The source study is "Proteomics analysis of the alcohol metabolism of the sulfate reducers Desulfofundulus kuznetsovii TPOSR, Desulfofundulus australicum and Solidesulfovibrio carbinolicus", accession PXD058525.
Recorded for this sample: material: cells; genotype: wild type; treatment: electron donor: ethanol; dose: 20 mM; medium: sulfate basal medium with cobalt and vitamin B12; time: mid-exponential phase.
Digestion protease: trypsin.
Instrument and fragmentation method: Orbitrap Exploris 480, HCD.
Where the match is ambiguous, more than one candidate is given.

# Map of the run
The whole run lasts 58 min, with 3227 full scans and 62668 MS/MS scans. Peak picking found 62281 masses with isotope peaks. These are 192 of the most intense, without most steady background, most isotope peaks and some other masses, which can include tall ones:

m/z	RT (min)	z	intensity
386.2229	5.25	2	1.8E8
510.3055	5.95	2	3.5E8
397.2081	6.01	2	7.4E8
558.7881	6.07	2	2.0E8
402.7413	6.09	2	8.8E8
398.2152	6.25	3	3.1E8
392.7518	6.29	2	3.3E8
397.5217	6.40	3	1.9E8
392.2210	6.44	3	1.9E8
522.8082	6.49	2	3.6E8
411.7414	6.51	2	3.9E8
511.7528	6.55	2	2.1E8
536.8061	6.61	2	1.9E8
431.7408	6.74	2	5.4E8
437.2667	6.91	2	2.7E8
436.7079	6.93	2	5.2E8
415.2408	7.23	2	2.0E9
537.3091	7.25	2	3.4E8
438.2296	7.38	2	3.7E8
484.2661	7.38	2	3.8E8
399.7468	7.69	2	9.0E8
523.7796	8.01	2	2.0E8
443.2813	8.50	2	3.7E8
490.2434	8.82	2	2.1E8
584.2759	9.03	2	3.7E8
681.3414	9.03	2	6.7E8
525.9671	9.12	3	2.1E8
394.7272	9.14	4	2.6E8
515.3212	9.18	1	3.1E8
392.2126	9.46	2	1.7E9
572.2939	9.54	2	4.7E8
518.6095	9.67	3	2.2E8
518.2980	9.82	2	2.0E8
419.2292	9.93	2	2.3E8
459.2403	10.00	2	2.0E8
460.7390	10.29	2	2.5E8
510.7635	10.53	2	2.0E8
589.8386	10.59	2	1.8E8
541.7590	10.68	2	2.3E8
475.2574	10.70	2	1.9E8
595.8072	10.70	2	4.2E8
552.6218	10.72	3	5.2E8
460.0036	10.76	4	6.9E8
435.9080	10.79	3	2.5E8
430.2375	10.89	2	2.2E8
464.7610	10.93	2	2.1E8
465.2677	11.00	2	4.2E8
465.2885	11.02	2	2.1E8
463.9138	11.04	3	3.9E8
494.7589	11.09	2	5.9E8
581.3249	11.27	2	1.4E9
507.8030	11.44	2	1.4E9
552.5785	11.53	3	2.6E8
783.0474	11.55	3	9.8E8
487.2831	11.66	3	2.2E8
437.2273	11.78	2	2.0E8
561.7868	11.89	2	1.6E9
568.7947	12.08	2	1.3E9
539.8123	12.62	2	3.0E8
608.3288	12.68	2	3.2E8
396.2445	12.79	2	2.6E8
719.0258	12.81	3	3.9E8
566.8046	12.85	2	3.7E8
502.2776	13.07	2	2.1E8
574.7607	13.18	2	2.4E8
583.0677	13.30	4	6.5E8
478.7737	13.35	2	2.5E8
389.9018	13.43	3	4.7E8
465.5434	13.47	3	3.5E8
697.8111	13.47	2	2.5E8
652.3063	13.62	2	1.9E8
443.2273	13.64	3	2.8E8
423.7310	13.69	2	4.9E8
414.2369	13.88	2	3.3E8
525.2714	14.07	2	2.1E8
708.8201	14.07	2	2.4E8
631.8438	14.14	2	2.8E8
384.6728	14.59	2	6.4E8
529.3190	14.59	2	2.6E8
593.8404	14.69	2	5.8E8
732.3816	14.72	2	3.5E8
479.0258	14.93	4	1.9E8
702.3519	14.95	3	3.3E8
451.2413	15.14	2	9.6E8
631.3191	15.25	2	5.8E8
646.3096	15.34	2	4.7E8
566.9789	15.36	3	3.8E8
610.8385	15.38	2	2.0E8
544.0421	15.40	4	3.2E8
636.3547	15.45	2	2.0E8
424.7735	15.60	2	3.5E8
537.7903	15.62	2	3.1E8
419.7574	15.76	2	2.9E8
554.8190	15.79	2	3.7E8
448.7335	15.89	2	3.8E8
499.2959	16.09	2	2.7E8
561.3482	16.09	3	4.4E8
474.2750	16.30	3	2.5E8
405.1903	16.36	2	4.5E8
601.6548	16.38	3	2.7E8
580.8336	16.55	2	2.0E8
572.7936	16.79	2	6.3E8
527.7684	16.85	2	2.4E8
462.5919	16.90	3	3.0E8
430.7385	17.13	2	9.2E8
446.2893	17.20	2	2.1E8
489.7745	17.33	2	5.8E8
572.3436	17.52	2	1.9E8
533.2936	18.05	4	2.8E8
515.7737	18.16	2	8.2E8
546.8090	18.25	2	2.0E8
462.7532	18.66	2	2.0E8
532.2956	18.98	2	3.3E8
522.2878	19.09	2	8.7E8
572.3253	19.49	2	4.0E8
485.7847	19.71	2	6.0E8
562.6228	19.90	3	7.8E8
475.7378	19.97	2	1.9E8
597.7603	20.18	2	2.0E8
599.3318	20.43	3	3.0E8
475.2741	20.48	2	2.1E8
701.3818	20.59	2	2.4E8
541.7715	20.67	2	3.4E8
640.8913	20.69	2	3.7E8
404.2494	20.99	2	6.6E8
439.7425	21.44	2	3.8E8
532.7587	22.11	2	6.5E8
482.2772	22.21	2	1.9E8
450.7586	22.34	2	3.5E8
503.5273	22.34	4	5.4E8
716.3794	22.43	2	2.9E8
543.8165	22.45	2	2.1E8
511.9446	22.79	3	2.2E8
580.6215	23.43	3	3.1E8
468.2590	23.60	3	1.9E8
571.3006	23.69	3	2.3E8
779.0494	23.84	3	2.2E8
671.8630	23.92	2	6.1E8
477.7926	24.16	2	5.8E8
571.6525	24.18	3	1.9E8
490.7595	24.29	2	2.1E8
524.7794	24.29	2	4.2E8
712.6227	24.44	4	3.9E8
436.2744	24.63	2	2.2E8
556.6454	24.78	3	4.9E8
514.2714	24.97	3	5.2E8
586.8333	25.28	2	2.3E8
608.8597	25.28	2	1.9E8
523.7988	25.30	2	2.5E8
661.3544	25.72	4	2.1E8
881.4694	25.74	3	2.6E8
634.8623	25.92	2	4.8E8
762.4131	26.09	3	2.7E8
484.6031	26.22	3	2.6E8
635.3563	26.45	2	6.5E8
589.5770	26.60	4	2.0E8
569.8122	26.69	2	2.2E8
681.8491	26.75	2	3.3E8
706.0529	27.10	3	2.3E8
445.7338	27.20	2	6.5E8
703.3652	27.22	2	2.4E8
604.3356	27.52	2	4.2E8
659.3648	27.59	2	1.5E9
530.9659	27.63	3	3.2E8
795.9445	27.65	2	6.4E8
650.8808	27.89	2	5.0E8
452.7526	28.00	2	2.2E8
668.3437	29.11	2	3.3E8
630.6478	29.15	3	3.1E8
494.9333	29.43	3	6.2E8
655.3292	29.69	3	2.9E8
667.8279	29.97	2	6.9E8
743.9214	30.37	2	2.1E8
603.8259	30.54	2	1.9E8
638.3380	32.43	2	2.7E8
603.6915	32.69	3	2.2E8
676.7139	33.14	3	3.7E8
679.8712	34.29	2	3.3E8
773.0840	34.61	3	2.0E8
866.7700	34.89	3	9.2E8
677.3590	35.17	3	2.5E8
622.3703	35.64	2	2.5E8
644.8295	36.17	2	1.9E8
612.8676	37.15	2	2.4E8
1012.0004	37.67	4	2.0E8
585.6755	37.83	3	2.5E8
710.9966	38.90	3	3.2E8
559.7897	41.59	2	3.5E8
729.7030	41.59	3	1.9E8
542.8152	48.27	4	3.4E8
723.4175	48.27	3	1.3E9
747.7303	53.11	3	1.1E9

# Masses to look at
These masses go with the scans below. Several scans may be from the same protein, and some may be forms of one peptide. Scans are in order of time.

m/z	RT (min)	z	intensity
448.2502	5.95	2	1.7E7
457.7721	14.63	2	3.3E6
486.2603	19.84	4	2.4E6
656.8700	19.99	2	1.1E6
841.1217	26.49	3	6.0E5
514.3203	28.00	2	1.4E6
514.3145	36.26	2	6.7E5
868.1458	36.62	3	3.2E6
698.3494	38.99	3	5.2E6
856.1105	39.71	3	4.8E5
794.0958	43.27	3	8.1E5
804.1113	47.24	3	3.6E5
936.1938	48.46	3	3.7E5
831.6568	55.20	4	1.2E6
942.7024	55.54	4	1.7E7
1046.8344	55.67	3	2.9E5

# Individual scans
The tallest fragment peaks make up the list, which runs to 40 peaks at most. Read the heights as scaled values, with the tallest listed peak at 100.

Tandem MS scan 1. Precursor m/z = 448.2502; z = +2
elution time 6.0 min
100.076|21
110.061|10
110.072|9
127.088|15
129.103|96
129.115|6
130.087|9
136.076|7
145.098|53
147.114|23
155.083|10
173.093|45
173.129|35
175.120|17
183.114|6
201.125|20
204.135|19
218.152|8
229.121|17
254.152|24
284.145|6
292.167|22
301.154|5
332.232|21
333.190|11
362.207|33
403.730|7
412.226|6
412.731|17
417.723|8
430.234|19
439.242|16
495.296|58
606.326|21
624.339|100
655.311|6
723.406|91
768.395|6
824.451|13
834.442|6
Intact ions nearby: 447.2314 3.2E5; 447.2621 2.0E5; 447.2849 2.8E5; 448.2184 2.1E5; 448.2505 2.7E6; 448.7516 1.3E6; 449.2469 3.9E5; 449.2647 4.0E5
Assigned peaks: 147.114 [y(1) +K], 204.135 [y(2) +G], 332.232 [y(3) +K], 495.296 [y(4) +Y], 624.339 [y(5) +E], 723.406 [y(6) +V], 362.207 [y(6) 2+], 824.451 [y(7) +T], 412.731 [y(7) 2+], 173.093 [b(2) +AT], 129.103 [y(1)-H2O], 130.087 [y(1)-NH3], 606.326 [y(5)-H2O], 403.730 [y(7)-H2O 2+], 155.083 [b(2)-H2O], 254.152 [b(3)-H2O], 145.098 [a(2)], 439.242 [p-H2O 2+], 173.129 [internal-TV-CO], 183.114 [internal-TV-H2O], 201.125 [internal-TV], 229.121 [internal-VE], 292.167 [internal-YK], 136.076 [imm Y]
Interpretation: ATVEYKGK (0.99)
From: Sulfurtransferase TusE (C3Y92_13645, A0A4P6HS79, Solidesulfovibrio carbinolicus)

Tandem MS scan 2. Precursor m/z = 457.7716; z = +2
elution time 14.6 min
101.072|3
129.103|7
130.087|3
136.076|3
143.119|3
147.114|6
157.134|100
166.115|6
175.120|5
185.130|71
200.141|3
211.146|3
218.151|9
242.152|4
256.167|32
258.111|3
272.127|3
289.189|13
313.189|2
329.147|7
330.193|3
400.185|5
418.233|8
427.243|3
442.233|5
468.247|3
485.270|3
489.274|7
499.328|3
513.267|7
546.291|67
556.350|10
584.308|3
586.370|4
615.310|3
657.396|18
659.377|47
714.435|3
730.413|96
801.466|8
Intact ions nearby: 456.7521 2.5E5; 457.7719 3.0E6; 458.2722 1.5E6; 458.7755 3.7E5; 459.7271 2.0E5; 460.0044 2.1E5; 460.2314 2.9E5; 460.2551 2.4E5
Assigned peaks: 147.114 [y(1) +K], 218.151 [y(2) +A], 289.189 [y(3) +A], 418.233 [y(4) +E], 489.274 [y(5) +A], 546.291 [y(6) +G], 659.377 [y(7) +L], 330.193 [y(7) 2+], 730.413 [y(8) +A], 185.130 [b(2) +AL], 256.167 [b(3) +A], 129.103 [y(1)-H2O], 130.087 [y(1)-NH3], 200.141 [y(2)-H2O], 157.134 [a(2)], 242.152 [internal-ALG], 258.111 [internal-GAE], 272.127 [internal-AEA], 313.189 [internal-ALGA], 329.147 [internal-GAEA]
Interpretation: ALALGAEAAK (0.99)
From: Indolepyruvate ferredoxin oxidoreductase (C3Y92_12345, A0A4P6I2B5, Solidesulfovibrio carbinolicus)

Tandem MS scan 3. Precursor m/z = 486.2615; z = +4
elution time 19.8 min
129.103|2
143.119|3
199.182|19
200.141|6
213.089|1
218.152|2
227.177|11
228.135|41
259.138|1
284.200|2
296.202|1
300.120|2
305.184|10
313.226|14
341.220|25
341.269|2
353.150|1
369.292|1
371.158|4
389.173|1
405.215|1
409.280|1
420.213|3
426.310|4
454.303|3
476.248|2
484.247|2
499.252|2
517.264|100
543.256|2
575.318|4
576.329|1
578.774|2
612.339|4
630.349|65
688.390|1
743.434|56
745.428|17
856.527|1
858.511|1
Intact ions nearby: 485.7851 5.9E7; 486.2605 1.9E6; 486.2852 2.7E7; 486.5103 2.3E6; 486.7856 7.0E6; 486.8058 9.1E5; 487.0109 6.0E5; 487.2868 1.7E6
Assigned peaks: 517.264 [y(5)], 259.138 [y(5) 2+], 630.349 [y(6) +I], 743.434 [y(7) +L], 420.213 [b(7) 2+], 129.103 [y(1)-H2O], 499.252 [y(5)-H2O], 612.339 [y(6)-H2O], 199.182 [internal-LI-CO], 227.177 [internal-LI], 371.158 [internal-SPEG]
Interpretation: TAAFYERFVNLISPEGK (0.80); else something else (0.20)
From: Part of AAA domain-containing protein (SAMN02745218_01631, A0A1M4ZKT5, Desulfofundulus australicus), if the peptide is right
Likely co-fragmented peptide: GGIIIPDSAK (2+), giving 218.152 [y(2)], 228.135 [b(3)], 305.184 [y(3)], 341.220 [b(4)], 454.303 [b(5)]

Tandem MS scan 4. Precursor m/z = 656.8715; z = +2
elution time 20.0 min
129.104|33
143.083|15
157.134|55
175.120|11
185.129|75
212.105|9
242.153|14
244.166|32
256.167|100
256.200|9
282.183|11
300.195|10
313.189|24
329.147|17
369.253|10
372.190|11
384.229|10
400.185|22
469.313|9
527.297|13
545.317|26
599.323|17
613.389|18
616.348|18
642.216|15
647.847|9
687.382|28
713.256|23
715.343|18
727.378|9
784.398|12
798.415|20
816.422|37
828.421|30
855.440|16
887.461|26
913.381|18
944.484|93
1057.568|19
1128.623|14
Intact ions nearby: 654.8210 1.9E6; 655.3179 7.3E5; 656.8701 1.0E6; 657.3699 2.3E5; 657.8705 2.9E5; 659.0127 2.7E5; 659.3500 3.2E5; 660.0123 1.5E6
Compared with scan 2, the neutral mass is about 398.20 Da heavier. Shared peaks include scan 2's b(2) and b(3). Moved by the same mass: that scan's y(2) to 616.348 (y(7) here), y(3) to 687.382 (y(8) here), y(4) to 816.422 (y(9) here), y(5) to 887.461 (y(10) here), y(6) to 944.484 (y(11) here).
Assigned peaks: 616.348 [y(7)], 687.382 [y(8) +A], 816.422 [y(9) +E], 887.461 [y(10) +A], 944.484 [y(11) +G], 1057.568 [y(12) +L], 185.129 [b(2) +AL], 256.167 [b(3) +A], 369.253 [b(4) +L], 143.083 [y(2)-H2O], 329.147 [y(4)-NH3], 400.185 [y(5)-NH3], 599.323 [y(7)-NH3], 798.415 [y(9)-H2O], 157.134 [a(2)], 242.153 [internal-ALG], 313.189 [internal-ALGA]
Interpretation: ALALGAEAAKAGQAA (0.99)
From: Indolepyruvate ferredoxin oxidoreductase (C3Y92_12345, A0A4P6I2B5, Solidesulfovibrio carbinolicus)

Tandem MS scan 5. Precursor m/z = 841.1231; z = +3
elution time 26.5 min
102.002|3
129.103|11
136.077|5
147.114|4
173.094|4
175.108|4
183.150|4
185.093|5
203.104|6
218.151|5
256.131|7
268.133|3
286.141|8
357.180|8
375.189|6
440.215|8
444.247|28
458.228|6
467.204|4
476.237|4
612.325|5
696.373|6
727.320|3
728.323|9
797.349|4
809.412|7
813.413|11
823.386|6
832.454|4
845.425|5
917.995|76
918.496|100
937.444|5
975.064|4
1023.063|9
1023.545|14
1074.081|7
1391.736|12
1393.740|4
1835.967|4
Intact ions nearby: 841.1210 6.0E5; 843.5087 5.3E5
Assigned peaks: 147.114 [y(1) +K], 218.151 [y(2) +A], 444.247 [y(4) +PE], 917.995 [y(17) 2+], 1023.063 [y(19) 2+ +PI], 203.104 [b(2) +TT], 375.189 [b(4) +TA], 476.237 [b(5) +T], 129.103 [y(1)-H2O], 185.093 [b(2)-H2O], 286.141 [b(3)-H2O], 357.180 [b(4)-H2O], 458.228 [b(5)-H2O], 175.108 [a(2)], 173.094 [internal-TA], 136.077 [imm Y], 918.496 [y(17) 2+ 13C]
Interpretation: TTTATPIPPGYLEDAKGHLIPEAK picked at isotope +1 (0.90)
From: Sulfate transporter (C3Y92_07340, A0A4V0YQP8, Solidesulfovibrio carbinolicus)

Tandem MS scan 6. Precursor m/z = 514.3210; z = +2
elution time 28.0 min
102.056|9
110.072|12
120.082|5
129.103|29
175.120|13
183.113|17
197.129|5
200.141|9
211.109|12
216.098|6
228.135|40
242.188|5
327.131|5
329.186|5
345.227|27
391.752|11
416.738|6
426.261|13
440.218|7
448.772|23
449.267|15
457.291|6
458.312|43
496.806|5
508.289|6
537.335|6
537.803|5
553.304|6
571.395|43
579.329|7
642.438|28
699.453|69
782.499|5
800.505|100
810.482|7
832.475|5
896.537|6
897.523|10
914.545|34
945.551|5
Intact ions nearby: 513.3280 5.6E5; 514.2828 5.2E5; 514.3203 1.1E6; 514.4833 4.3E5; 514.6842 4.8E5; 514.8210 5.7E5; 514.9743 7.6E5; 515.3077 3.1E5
Assigned peaks: 175.120 [y(1) +R], 345.227 [y(3) +GL], 458.312 [y(4) +L], 571.395 [y(5) +I], 642.438 [y(6) +A], 699.453 [y(7) +G], 800.505 [y(8) +T], 914.545 [y(9) +N], 228.135 [b(2) +LN], 329.186 [b(3) +T], 782.499 [y(8)-H2O], 391.752 [y(8)-H2O 2+], 896.537 [y(9)-H2O], 897.523 [y(9)-NH3], 448.772 [y(9)-H2O 2+], 449.267 [y(9)-NH3 2+], 211.109 [b(2)-NH3], 440.218 [b(5)-NH3], 553.304 [b(6)-NH3], 200.141 [a(2)], 216.098 [internal-NT]
Interpretation: LNTGAILGLR (0.99)
From: Sulfate transporter (C3Y92_07340, A0A4V0YQP8, Solidesulfovibrio carbinolicus)

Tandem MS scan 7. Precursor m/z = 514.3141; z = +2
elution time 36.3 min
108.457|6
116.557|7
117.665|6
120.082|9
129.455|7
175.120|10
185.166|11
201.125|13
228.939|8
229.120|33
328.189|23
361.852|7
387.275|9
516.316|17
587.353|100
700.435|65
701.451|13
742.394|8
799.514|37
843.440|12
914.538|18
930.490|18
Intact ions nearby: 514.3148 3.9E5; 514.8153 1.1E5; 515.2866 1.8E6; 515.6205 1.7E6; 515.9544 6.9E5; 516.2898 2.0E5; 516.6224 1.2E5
Assigned peaks: 175.120 [y(1) +R], 387.275 [y(3) +LV], 516.316 [y(4) +E], 587.353 [y(5) +A], 700.435 [y(6) +L], 799.514 [y(7) +V], 914.538 [y(8) +D], 229.120 [b(2) +LD], 328.189 [b(3) +V], 201.125 [a(2)]
Interpretation: LDVLAELVR (0.99)
From: Uncharacterized protein (C3Y92_16150, A0A4P6HTB3, Solidesulfovibrio carbinolicus)

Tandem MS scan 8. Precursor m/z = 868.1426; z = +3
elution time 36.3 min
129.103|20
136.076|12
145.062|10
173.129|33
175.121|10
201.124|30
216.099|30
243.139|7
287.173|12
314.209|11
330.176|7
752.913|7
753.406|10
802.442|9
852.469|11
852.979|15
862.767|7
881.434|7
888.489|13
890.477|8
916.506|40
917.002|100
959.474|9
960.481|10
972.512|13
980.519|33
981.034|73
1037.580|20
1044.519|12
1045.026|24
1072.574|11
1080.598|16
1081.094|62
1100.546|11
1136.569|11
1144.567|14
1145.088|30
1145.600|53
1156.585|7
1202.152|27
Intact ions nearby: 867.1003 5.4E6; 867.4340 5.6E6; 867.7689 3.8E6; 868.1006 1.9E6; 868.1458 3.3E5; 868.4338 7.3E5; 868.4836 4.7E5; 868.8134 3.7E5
Assigned peaks: 175.121 [y(1) +R], 890.477 [y(8)], 852.469 [y(15) 2+], 916.506 [y(17) 2+ +GA], 980.519 [y(18) 2+ +Q], 1080.598 [y(20) 2+ +SL], 1145.088 [y(21) 2+ +E], 201.124 [b(2) +TV], 314.209 [b(3) +L], 1136.569 [y(21)-NH3 2+], 753.406 [b(7)-H2O], 981.034 [b(19)-NH3 2+], 173.129 [a(2)], 136.076 [imm Y], 1145.600 [y(21) 2+ 13C]
Interpretation: TVLESLQGATVNFVPRPPASYSLR (0.90)
From: Uncharacterized protein (C3Y92_04685, A0A4P6HJ28, Solidesulfovibrio carbinolicus)

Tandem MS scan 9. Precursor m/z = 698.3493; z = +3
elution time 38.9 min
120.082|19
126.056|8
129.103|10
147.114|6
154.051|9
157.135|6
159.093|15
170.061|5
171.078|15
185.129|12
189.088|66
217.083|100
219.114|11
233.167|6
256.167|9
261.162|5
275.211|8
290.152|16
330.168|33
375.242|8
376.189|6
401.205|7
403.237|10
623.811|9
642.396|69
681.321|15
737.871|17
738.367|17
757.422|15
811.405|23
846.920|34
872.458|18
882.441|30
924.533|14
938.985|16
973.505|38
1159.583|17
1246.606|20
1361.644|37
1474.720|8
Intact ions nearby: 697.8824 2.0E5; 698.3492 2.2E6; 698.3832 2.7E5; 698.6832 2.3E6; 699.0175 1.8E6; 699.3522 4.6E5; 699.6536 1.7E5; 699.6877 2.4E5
Assigned peaks: 147.114 [y(1) +K], 275.211 [y(2) +K], 642.396 [y(6)], 757.422 [y(7) +D], 872.458 [y(8) +D], 973.505 [y(9) +T], 1159.583 [y(10) +W], 1246.606 [y(11) +S], 623.811 [y(11) 2+], 1361.644 [y(12) +D], 681.321 [y(12) 2+], 1474.720 [y(13) +I], 737.871 [y(13) 2+], 811.405 [y(14) 2+ +F], 846.920 [y(15) 2+ +A], 882.441 [y(16) 2+ +A], 938.985 [y(17) 2+ +L], 217.083 [b(2) +SE], 330.168 [b(3) +L], 401.205 [b(4) +A], 129.103 [y(1)-H2O], 189.088 [a(2)], 157.135 [internal-LA-CO], 185.129 [internal-LA], 219.114 [internal-AF], 233.167 [internal-FI-CO], 256.167 [internal-LAA], 261.162 [internal-FI], 290.152 [internal-AAF], 376.189 [internal-FID], 403.237 [internal-LAAF], 120.082 [imm F], 159.093 [imm W], 738.367 [y(13) 2+ 13C]
Interpretation: SELAAFIDSWTDDPNGVKK (0.99)
From: Uncharacterized protein (C3Y92_04685, A0A4P6HJ28, Solidesulfovibrio carbinolicus)

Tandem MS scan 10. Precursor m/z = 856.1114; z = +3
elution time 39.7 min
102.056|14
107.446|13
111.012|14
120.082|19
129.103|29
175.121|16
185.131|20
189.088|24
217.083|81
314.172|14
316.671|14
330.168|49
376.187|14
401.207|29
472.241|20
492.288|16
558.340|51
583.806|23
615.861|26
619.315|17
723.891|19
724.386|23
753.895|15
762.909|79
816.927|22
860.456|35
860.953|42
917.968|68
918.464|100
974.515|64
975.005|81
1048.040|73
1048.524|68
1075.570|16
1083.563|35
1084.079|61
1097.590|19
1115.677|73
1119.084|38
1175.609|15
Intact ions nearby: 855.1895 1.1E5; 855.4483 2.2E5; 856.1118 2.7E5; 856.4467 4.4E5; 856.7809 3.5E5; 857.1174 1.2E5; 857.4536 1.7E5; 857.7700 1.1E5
Compared with scan 9, the neutral mass is about 473.29 Da heavier. Shared peaks include that scan's b(2), b(3) and b(4). Moved by the same mass, divided by the ion's charge: scan 9's y(6) to 1115.677 (y(10) here), y(11) 2+ to 860.456 (y(15) 2+ here), y(12) 2+ to 917.968 (y(16) 2+ here), y(13) 2+ to 974.515 (y(17) 2+ here), y(14) 2+ to 1048.040 (y(18) 2+ here).
Assigned peaks: 175.121 [y(1) +R], 492.288 [y(4) +AFV], 1115.677 [y(10)], 558.340 [y(10) 2+], 615.861 [y(11) 2+ +D], 723.891 [y(13) 2+ +TD], 816.927 [y(14) 2+ +W], 860.456 [y(15) 2+ +S], 917.968 [y(16) 2+ +D], 974.515 [y(17) 2+ +I], 1048.040 [y(18) 2+ +F], 1083.563 [y(19) 2+ +A], 1119.084 [y(20) 2+ +A], 1175.609 [y(21) 2+ +L], 217.083 [b(2) +SE], 330.168 [b(3) +L], 401.207 [b(4) +A], 472.241 [b(5) +A], 619.315 [b(6) +F], 189.088 [a(2)], 185.131 [internal-LA], 314.172 [internal-ELA], 376.187 [internal-FID], 102.056 [imm E], 120.082 [imm F], 724.386 [y(13) 2+ 13C], 860.953 [y(15) 2+ 13C], 918.464 [y(16) 2+ 13C]
Interpretation: SELAAFIDSWTDDPNGVKKAFVR (0.99)
From: Uncharacterized protein (C3Y92_04685, A0A4P6HJ28, Solidesulfovibrio carbinolicus)

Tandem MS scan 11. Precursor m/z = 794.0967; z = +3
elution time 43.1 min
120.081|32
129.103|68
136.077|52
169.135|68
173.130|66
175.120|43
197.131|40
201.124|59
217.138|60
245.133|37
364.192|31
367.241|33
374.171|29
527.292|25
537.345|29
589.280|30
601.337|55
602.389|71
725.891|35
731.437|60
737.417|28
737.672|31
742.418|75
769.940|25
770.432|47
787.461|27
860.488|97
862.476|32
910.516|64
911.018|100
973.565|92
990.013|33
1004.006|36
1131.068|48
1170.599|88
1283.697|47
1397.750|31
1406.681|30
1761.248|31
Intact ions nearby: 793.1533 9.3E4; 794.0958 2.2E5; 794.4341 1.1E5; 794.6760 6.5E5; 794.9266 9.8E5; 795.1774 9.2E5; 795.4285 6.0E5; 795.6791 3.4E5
Assigned peaks: none made
Interpretation: none found

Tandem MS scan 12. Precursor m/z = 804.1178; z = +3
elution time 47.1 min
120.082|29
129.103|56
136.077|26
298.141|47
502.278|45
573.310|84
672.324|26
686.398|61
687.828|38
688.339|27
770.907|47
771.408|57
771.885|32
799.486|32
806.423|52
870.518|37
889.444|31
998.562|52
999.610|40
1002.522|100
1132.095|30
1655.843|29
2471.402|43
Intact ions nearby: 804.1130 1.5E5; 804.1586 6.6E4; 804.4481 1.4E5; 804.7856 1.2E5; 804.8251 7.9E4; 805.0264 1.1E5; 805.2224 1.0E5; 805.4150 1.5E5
Assigned peaks: 502.278 [y(4)], 573.310 [y(5) +A], 686.398 [y(6) +L], 799.486 [y(7) +L], 870.518 [y(8) +A], 998.562 [y(10) +GA], 889.444 [b(8)], 1002.522 [b(9) +L], 770.907 [b(15) 2+], 806.423 [b(16) 2+ +A], 298.141 [internal-PAE], 120.082 [imm F], 771.408 [b(15) 2+ 13C]
Interpretation: AHHPDLFALPAELGAALLAAQQR (0.90)
From: HIT family protein (C3Y92_00745, A0A4P6HHL8, Solidesulfovibrio carbinolicus)

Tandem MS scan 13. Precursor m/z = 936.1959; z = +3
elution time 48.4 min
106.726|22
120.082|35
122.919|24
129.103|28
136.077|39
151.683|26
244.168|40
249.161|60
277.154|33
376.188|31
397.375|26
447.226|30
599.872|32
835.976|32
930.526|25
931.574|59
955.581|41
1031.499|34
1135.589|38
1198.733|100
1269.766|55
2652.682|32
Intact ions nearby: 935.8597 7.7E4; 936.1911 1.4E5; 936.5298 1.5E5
Assigned peaks: 244.168 [y(2) +PK], 931.574 [y(9)], 1198.733 [y(12) +PVA], 599.872 [y(12) 2+], 1269.766 [y(13) +A], 277.154 [b(2) +LY], 129.103 [y(1)-H2O], 249.161 [a(2)], 376.188 [internal-FLD], 447.226 [internal-AFLD], 120.082 [imm F], 136.077 [imm Y]
Interpretation: LYEDELTLAFLDIAPVAPGHALVIPK picked at isotope +1 (0.60); else something else (0.40)
From: HIT family protein (C3Y92_00745, A0A4P6HHL8, Solidesulfovibrio carbinolicus), if the peptide is right

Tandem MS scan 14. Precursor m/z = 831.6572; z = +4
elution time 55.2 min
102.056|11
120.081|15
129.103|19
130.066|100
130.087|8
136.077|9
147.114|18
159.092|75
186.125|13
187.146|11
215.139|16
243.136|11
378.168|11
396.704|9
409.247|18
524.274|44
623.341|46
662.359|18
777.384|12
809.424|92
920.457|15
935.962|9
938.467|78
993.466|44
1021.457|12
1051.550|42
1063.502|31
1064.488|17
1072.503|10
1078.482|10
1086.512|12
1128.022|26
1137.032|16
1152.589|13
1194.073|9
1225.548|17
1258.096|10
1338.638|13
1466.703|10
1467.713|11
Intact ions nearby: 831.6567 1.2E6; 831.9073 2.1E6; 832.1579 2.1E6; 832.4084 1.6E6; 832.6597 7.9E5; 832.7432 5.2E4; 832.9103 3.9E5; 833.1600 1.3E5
Assigned peaks: 147.114 [y(1) +K], 409.247 [y(3) +YV], 524.274 [y(4) +D], 623.341 [y(5) +V], 809.424 [y(6) +W], 938.467 [y(7) +E], 1051.550 [y(8) +L], 1152.589 [y(9) +T], 186.125 [b(2) +GK], 662.359 [b(6)], 777.384 [b(7) +D], 1021.457 [b(9) +ED], 1078.482 [b(10) +G], 1225.548 [b(11) +F], 1338.638 [b(12) +L], 1466.703 [b(13) +Q], 935.962 [b(16) 2+ +KFE], 993.466 [b(17) 2+ +D], 1086.512 [b(18) 2+ +W], 1137.032 [b(19) 2+ +T], 1258.096 [b(21) 2+ +LE], 129.103 [y(1)-H2O], 130.087 [y(1)-NH3], 396.704 [y(6)-NH3 2+], 920.457 [y(7)-H2O], 1128.022 [b(19)-H2O 2+], 187.146 [internal-TL-CO], 215.139 [internal-TL], 243.136 [internal-LE], 378.168 [internal-TFE], 102.056 [imm E], 120.081 [imm F], 136.077 [imm Y], 159.092 [imm W], 1467.713 [b(13) 13C]
Interpretation: GKTFEVDEDGFLQKFEDWTLEWVDYVK (0.99)
From: Sulfurtransferase TusE (C3Y92_13645, A0A4P6HS79, Solidesulfovibrio carbinolicus)

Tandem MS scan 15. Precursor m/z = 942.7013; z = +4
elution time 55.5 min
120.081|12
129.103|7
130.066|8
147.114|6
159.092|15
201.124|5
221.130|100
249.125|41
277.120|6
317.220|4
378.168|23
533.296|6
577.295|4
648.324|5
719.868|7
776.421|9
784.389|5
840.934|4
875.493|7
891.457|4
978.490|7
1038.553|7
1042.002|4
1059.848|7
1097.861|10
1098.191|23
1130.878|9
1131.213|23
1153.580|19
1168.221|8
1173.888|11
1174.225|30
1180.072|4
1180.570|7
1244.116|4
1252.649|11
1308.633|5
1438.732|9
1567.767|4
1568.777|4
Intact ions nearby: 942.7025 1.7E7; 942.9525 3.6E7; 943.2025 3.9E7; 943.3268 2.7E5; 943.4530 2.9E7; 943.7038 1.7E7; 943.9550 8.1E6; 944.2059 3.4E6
Assigned peaks: 147.114 [y(1) +K], 317.220 [y(3) +GI], 533.296 [y(5) +SE], 648.324 [y(6) +D], 776.421 [y(7) +K], 875.493 [y(8) +V], 1038.553 [y(9) +Y], 1153.580 [y(10) +D], 577.295 [y(10) 2+], 1252.649 [y(11) +V], 1438.732 [y(12) +W], 719.868 [y(12) 2+], 1567.767 [y(13) +E], 784.389 [y(13) 2+], 840.934 [y(14) 2+ +L], 891.457 [y(15) 2+ +T], 1042.002 [y(17) 2+ +DW], 1180.072 [y(19) 2+ +FE], 1244.116 [y(20) 2+ +K], 1097.861 [y(27) 3+], 1130.878 [y(28) 3+ +V], 1173.888 [y(29) 3+ +E], 249.125 [b(2) +TF], 378.168 [b(3) +E], 129.103 [y(1)-H2O], 221.130 [a(2)], 277.120 [internal-FE], 120.081 [imm F], 159.092 [imm W], 1098.191 [y(27) 3+ 13C], 1131.213 [y(28) 3+ 13C], 1174.225 [y(29) 3+ 13C], 1180.570 [y(19) 2+ 13C], 1568.777 [y(13) 13C]
Interpretation: TFEVDEDGFLQKFEDWTLEWVDYVKDSEGIK (0.99)
From: Sulfurtransferase TusE (C3Y92_13645, A0A4P6HS79, Solidesulfovibrio carbinolicus)

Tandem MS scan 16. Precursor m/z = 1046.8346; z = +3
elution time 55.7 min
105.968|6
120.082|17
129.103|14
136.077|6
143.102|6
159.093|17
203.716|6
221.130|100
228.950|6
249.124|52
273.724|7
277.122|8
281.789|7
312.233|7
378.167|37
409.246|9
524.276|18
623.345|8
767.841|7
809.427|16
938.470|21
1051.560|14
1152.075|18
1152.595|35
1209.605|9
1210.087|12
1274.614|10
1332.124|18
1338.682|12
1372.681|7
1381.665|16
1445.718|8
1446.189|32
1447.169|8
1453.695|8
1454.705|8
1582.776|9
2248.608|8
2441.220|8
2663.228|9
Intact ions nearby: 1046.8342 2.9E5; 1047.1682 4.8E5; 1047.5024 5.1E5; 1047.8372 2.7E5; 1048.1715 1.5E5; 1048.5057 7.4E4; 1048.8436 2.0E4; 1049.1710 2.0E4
Against scan 14, this peptide measures about 185.12 Da lighter. Shared peaks include scan 14's y(3), y(4), y(5), y(6), y(7), y(8) and y(9).
Assigned peaks: 409.246 [y(3) +YVK], 524.276 [y(4) +D], 623.345 [y(5) +V], 809.427 [y(6) +W], 938.470 [y(7) +E], 1051.560 [y(8) +L], 1152.595 [y(9) +T], 1338.682 [y(10) +W], 1453.695 [y(11) +D], 1582.776 [y(12) +E], 1152.075 [y(18) 2+], 1209.605 [y(19) 2+ +D], 249.124 [b(2) +TF], 378.167 [b(3) +E], 1447.169 [b(23) 2+], 129.103 [y(1)-H2O], 221.130 [a(2)], 277.122 [internal-FE], 120.082 [imm F], 136.077 [imm Y], 159.093 [imm W], 1454.705 [y(11) 13C]
Interpretation: TFEVDEDGFLQKFEDWTLEWVDYVK (0.99)
From: Sulfurtransferase TusE (C3Y92_13645, A0A4P6HS79, Solidesulfovibrio carbinolicus)

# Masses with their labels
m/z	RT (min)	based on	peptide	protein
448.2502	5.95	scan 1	ATVEYKGK	Sulfurtransferase TusE (A0A4P6HS79)
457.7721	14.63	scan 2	ALALGAEAAK	Indolepyruvate ferredoxin oxidoreductase (A0A4P6I2B5)
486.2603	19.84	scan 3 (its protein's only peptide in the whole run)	TAAFYERFVNLISPEGK (uncertain)	Part of AAA domain-containing protein (A0A1M4ZKT5), if the peptide is right (rests on one peptide)
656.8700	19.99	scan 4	ALALGAEAAKAGQAA	Indolepyruvate ferredoxin oxidoreductase (A0A4P6I2B5)
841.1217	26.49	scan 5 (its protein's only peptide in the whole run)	TTTATPIPPGYLEDAKGHLIPEAK picked at isotope +1	Sulfate transporter (A0A4V0YQP8) (rests on one peptide)
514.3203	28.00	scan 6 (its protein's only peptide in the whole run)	LNTGAILGLR	Sulfate transporter (A0A4V0YQP8) (rests on one peptide)
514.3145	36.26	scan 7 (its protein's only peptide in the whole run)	LDVLAELVR	Uncharacterized protein (A0A4P6HTB3) (rests on one peptide)
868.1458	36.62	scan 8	TVLESLQGATVNFVPRPPASYSLR	Uncharacterized protein (A0A4P6HJ28)
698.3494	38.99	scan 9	SELAAFIDSWTDDPNGVKK	Uncharacterized protein (A0A4P6HJ28)
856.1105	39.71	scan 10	SELAAFIDSWTDDPNGVKKAFVR	Uncharacterized protein (A0A4P6HJ28)
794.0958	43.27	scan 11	no label	-
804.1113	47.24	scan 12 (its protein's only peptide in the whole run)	AHHPDLFALPAELGAALLAAQQR	HIT family protein (A0A4P6HHL8) (rests on one peptide)
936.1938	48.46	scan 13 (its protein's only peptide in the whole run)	LYEDELTLAFLDIAPVAPGHALVIPK picked at isotope +1 (uncertain)	HIT family protein (A0A4P6HHL8), if the peptide is right (rests on one peptide)
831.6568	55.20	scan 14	GKTFEVDEDGFLQKFEDWTLEWVDYVK	Sulfurtransferase TusE (A0A4P6HS79)
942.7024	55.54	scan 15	TFEVDEDGFLQKFEDWTLEWVDYVKDSEGIK	Sulfurtransferase TusE (A0A4P6HS79)
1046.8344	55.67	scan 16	TFEVDEDGFLQKFEDWTLEWVDYVK	Sulfurtransferase TusE (A0A4P6HS79)

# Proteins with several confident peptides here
- Scans 1, 14, 15 and 16: 4 peptides of Sulfurtransferase TusE (C3Y92_13645, A0A4P6HS79, Solidesulfovibrio carbinolicus). These scans cover residues 2-40 of its 105 residues.
- Scans 2 and 4: 2 peptides of Indolepyruvate ferredoxin oxidoreductase (C3Y92_12345, A0A4P6I2B5, Solidesulfovibrio carbinolicus). These scans cover residues 186-200 of its 200 residues.
- Scans 5 and 6: 2 peptides of Sulfate transporter (C3Y92_07340, A0A4V0YQP8, Solidesulfovibrio carbinolicus). These scans cover residues 2-25 and 147-156 of its 206 residues.
- Scans 8, 9 and 10: 3 peptides of Uncharacterized protein (C3Y92_04685, A0A4P6HJ28, Solidesulfovibrio carbinolicus). These scans cover residues 2-24 and 27-50 of its 144 residues.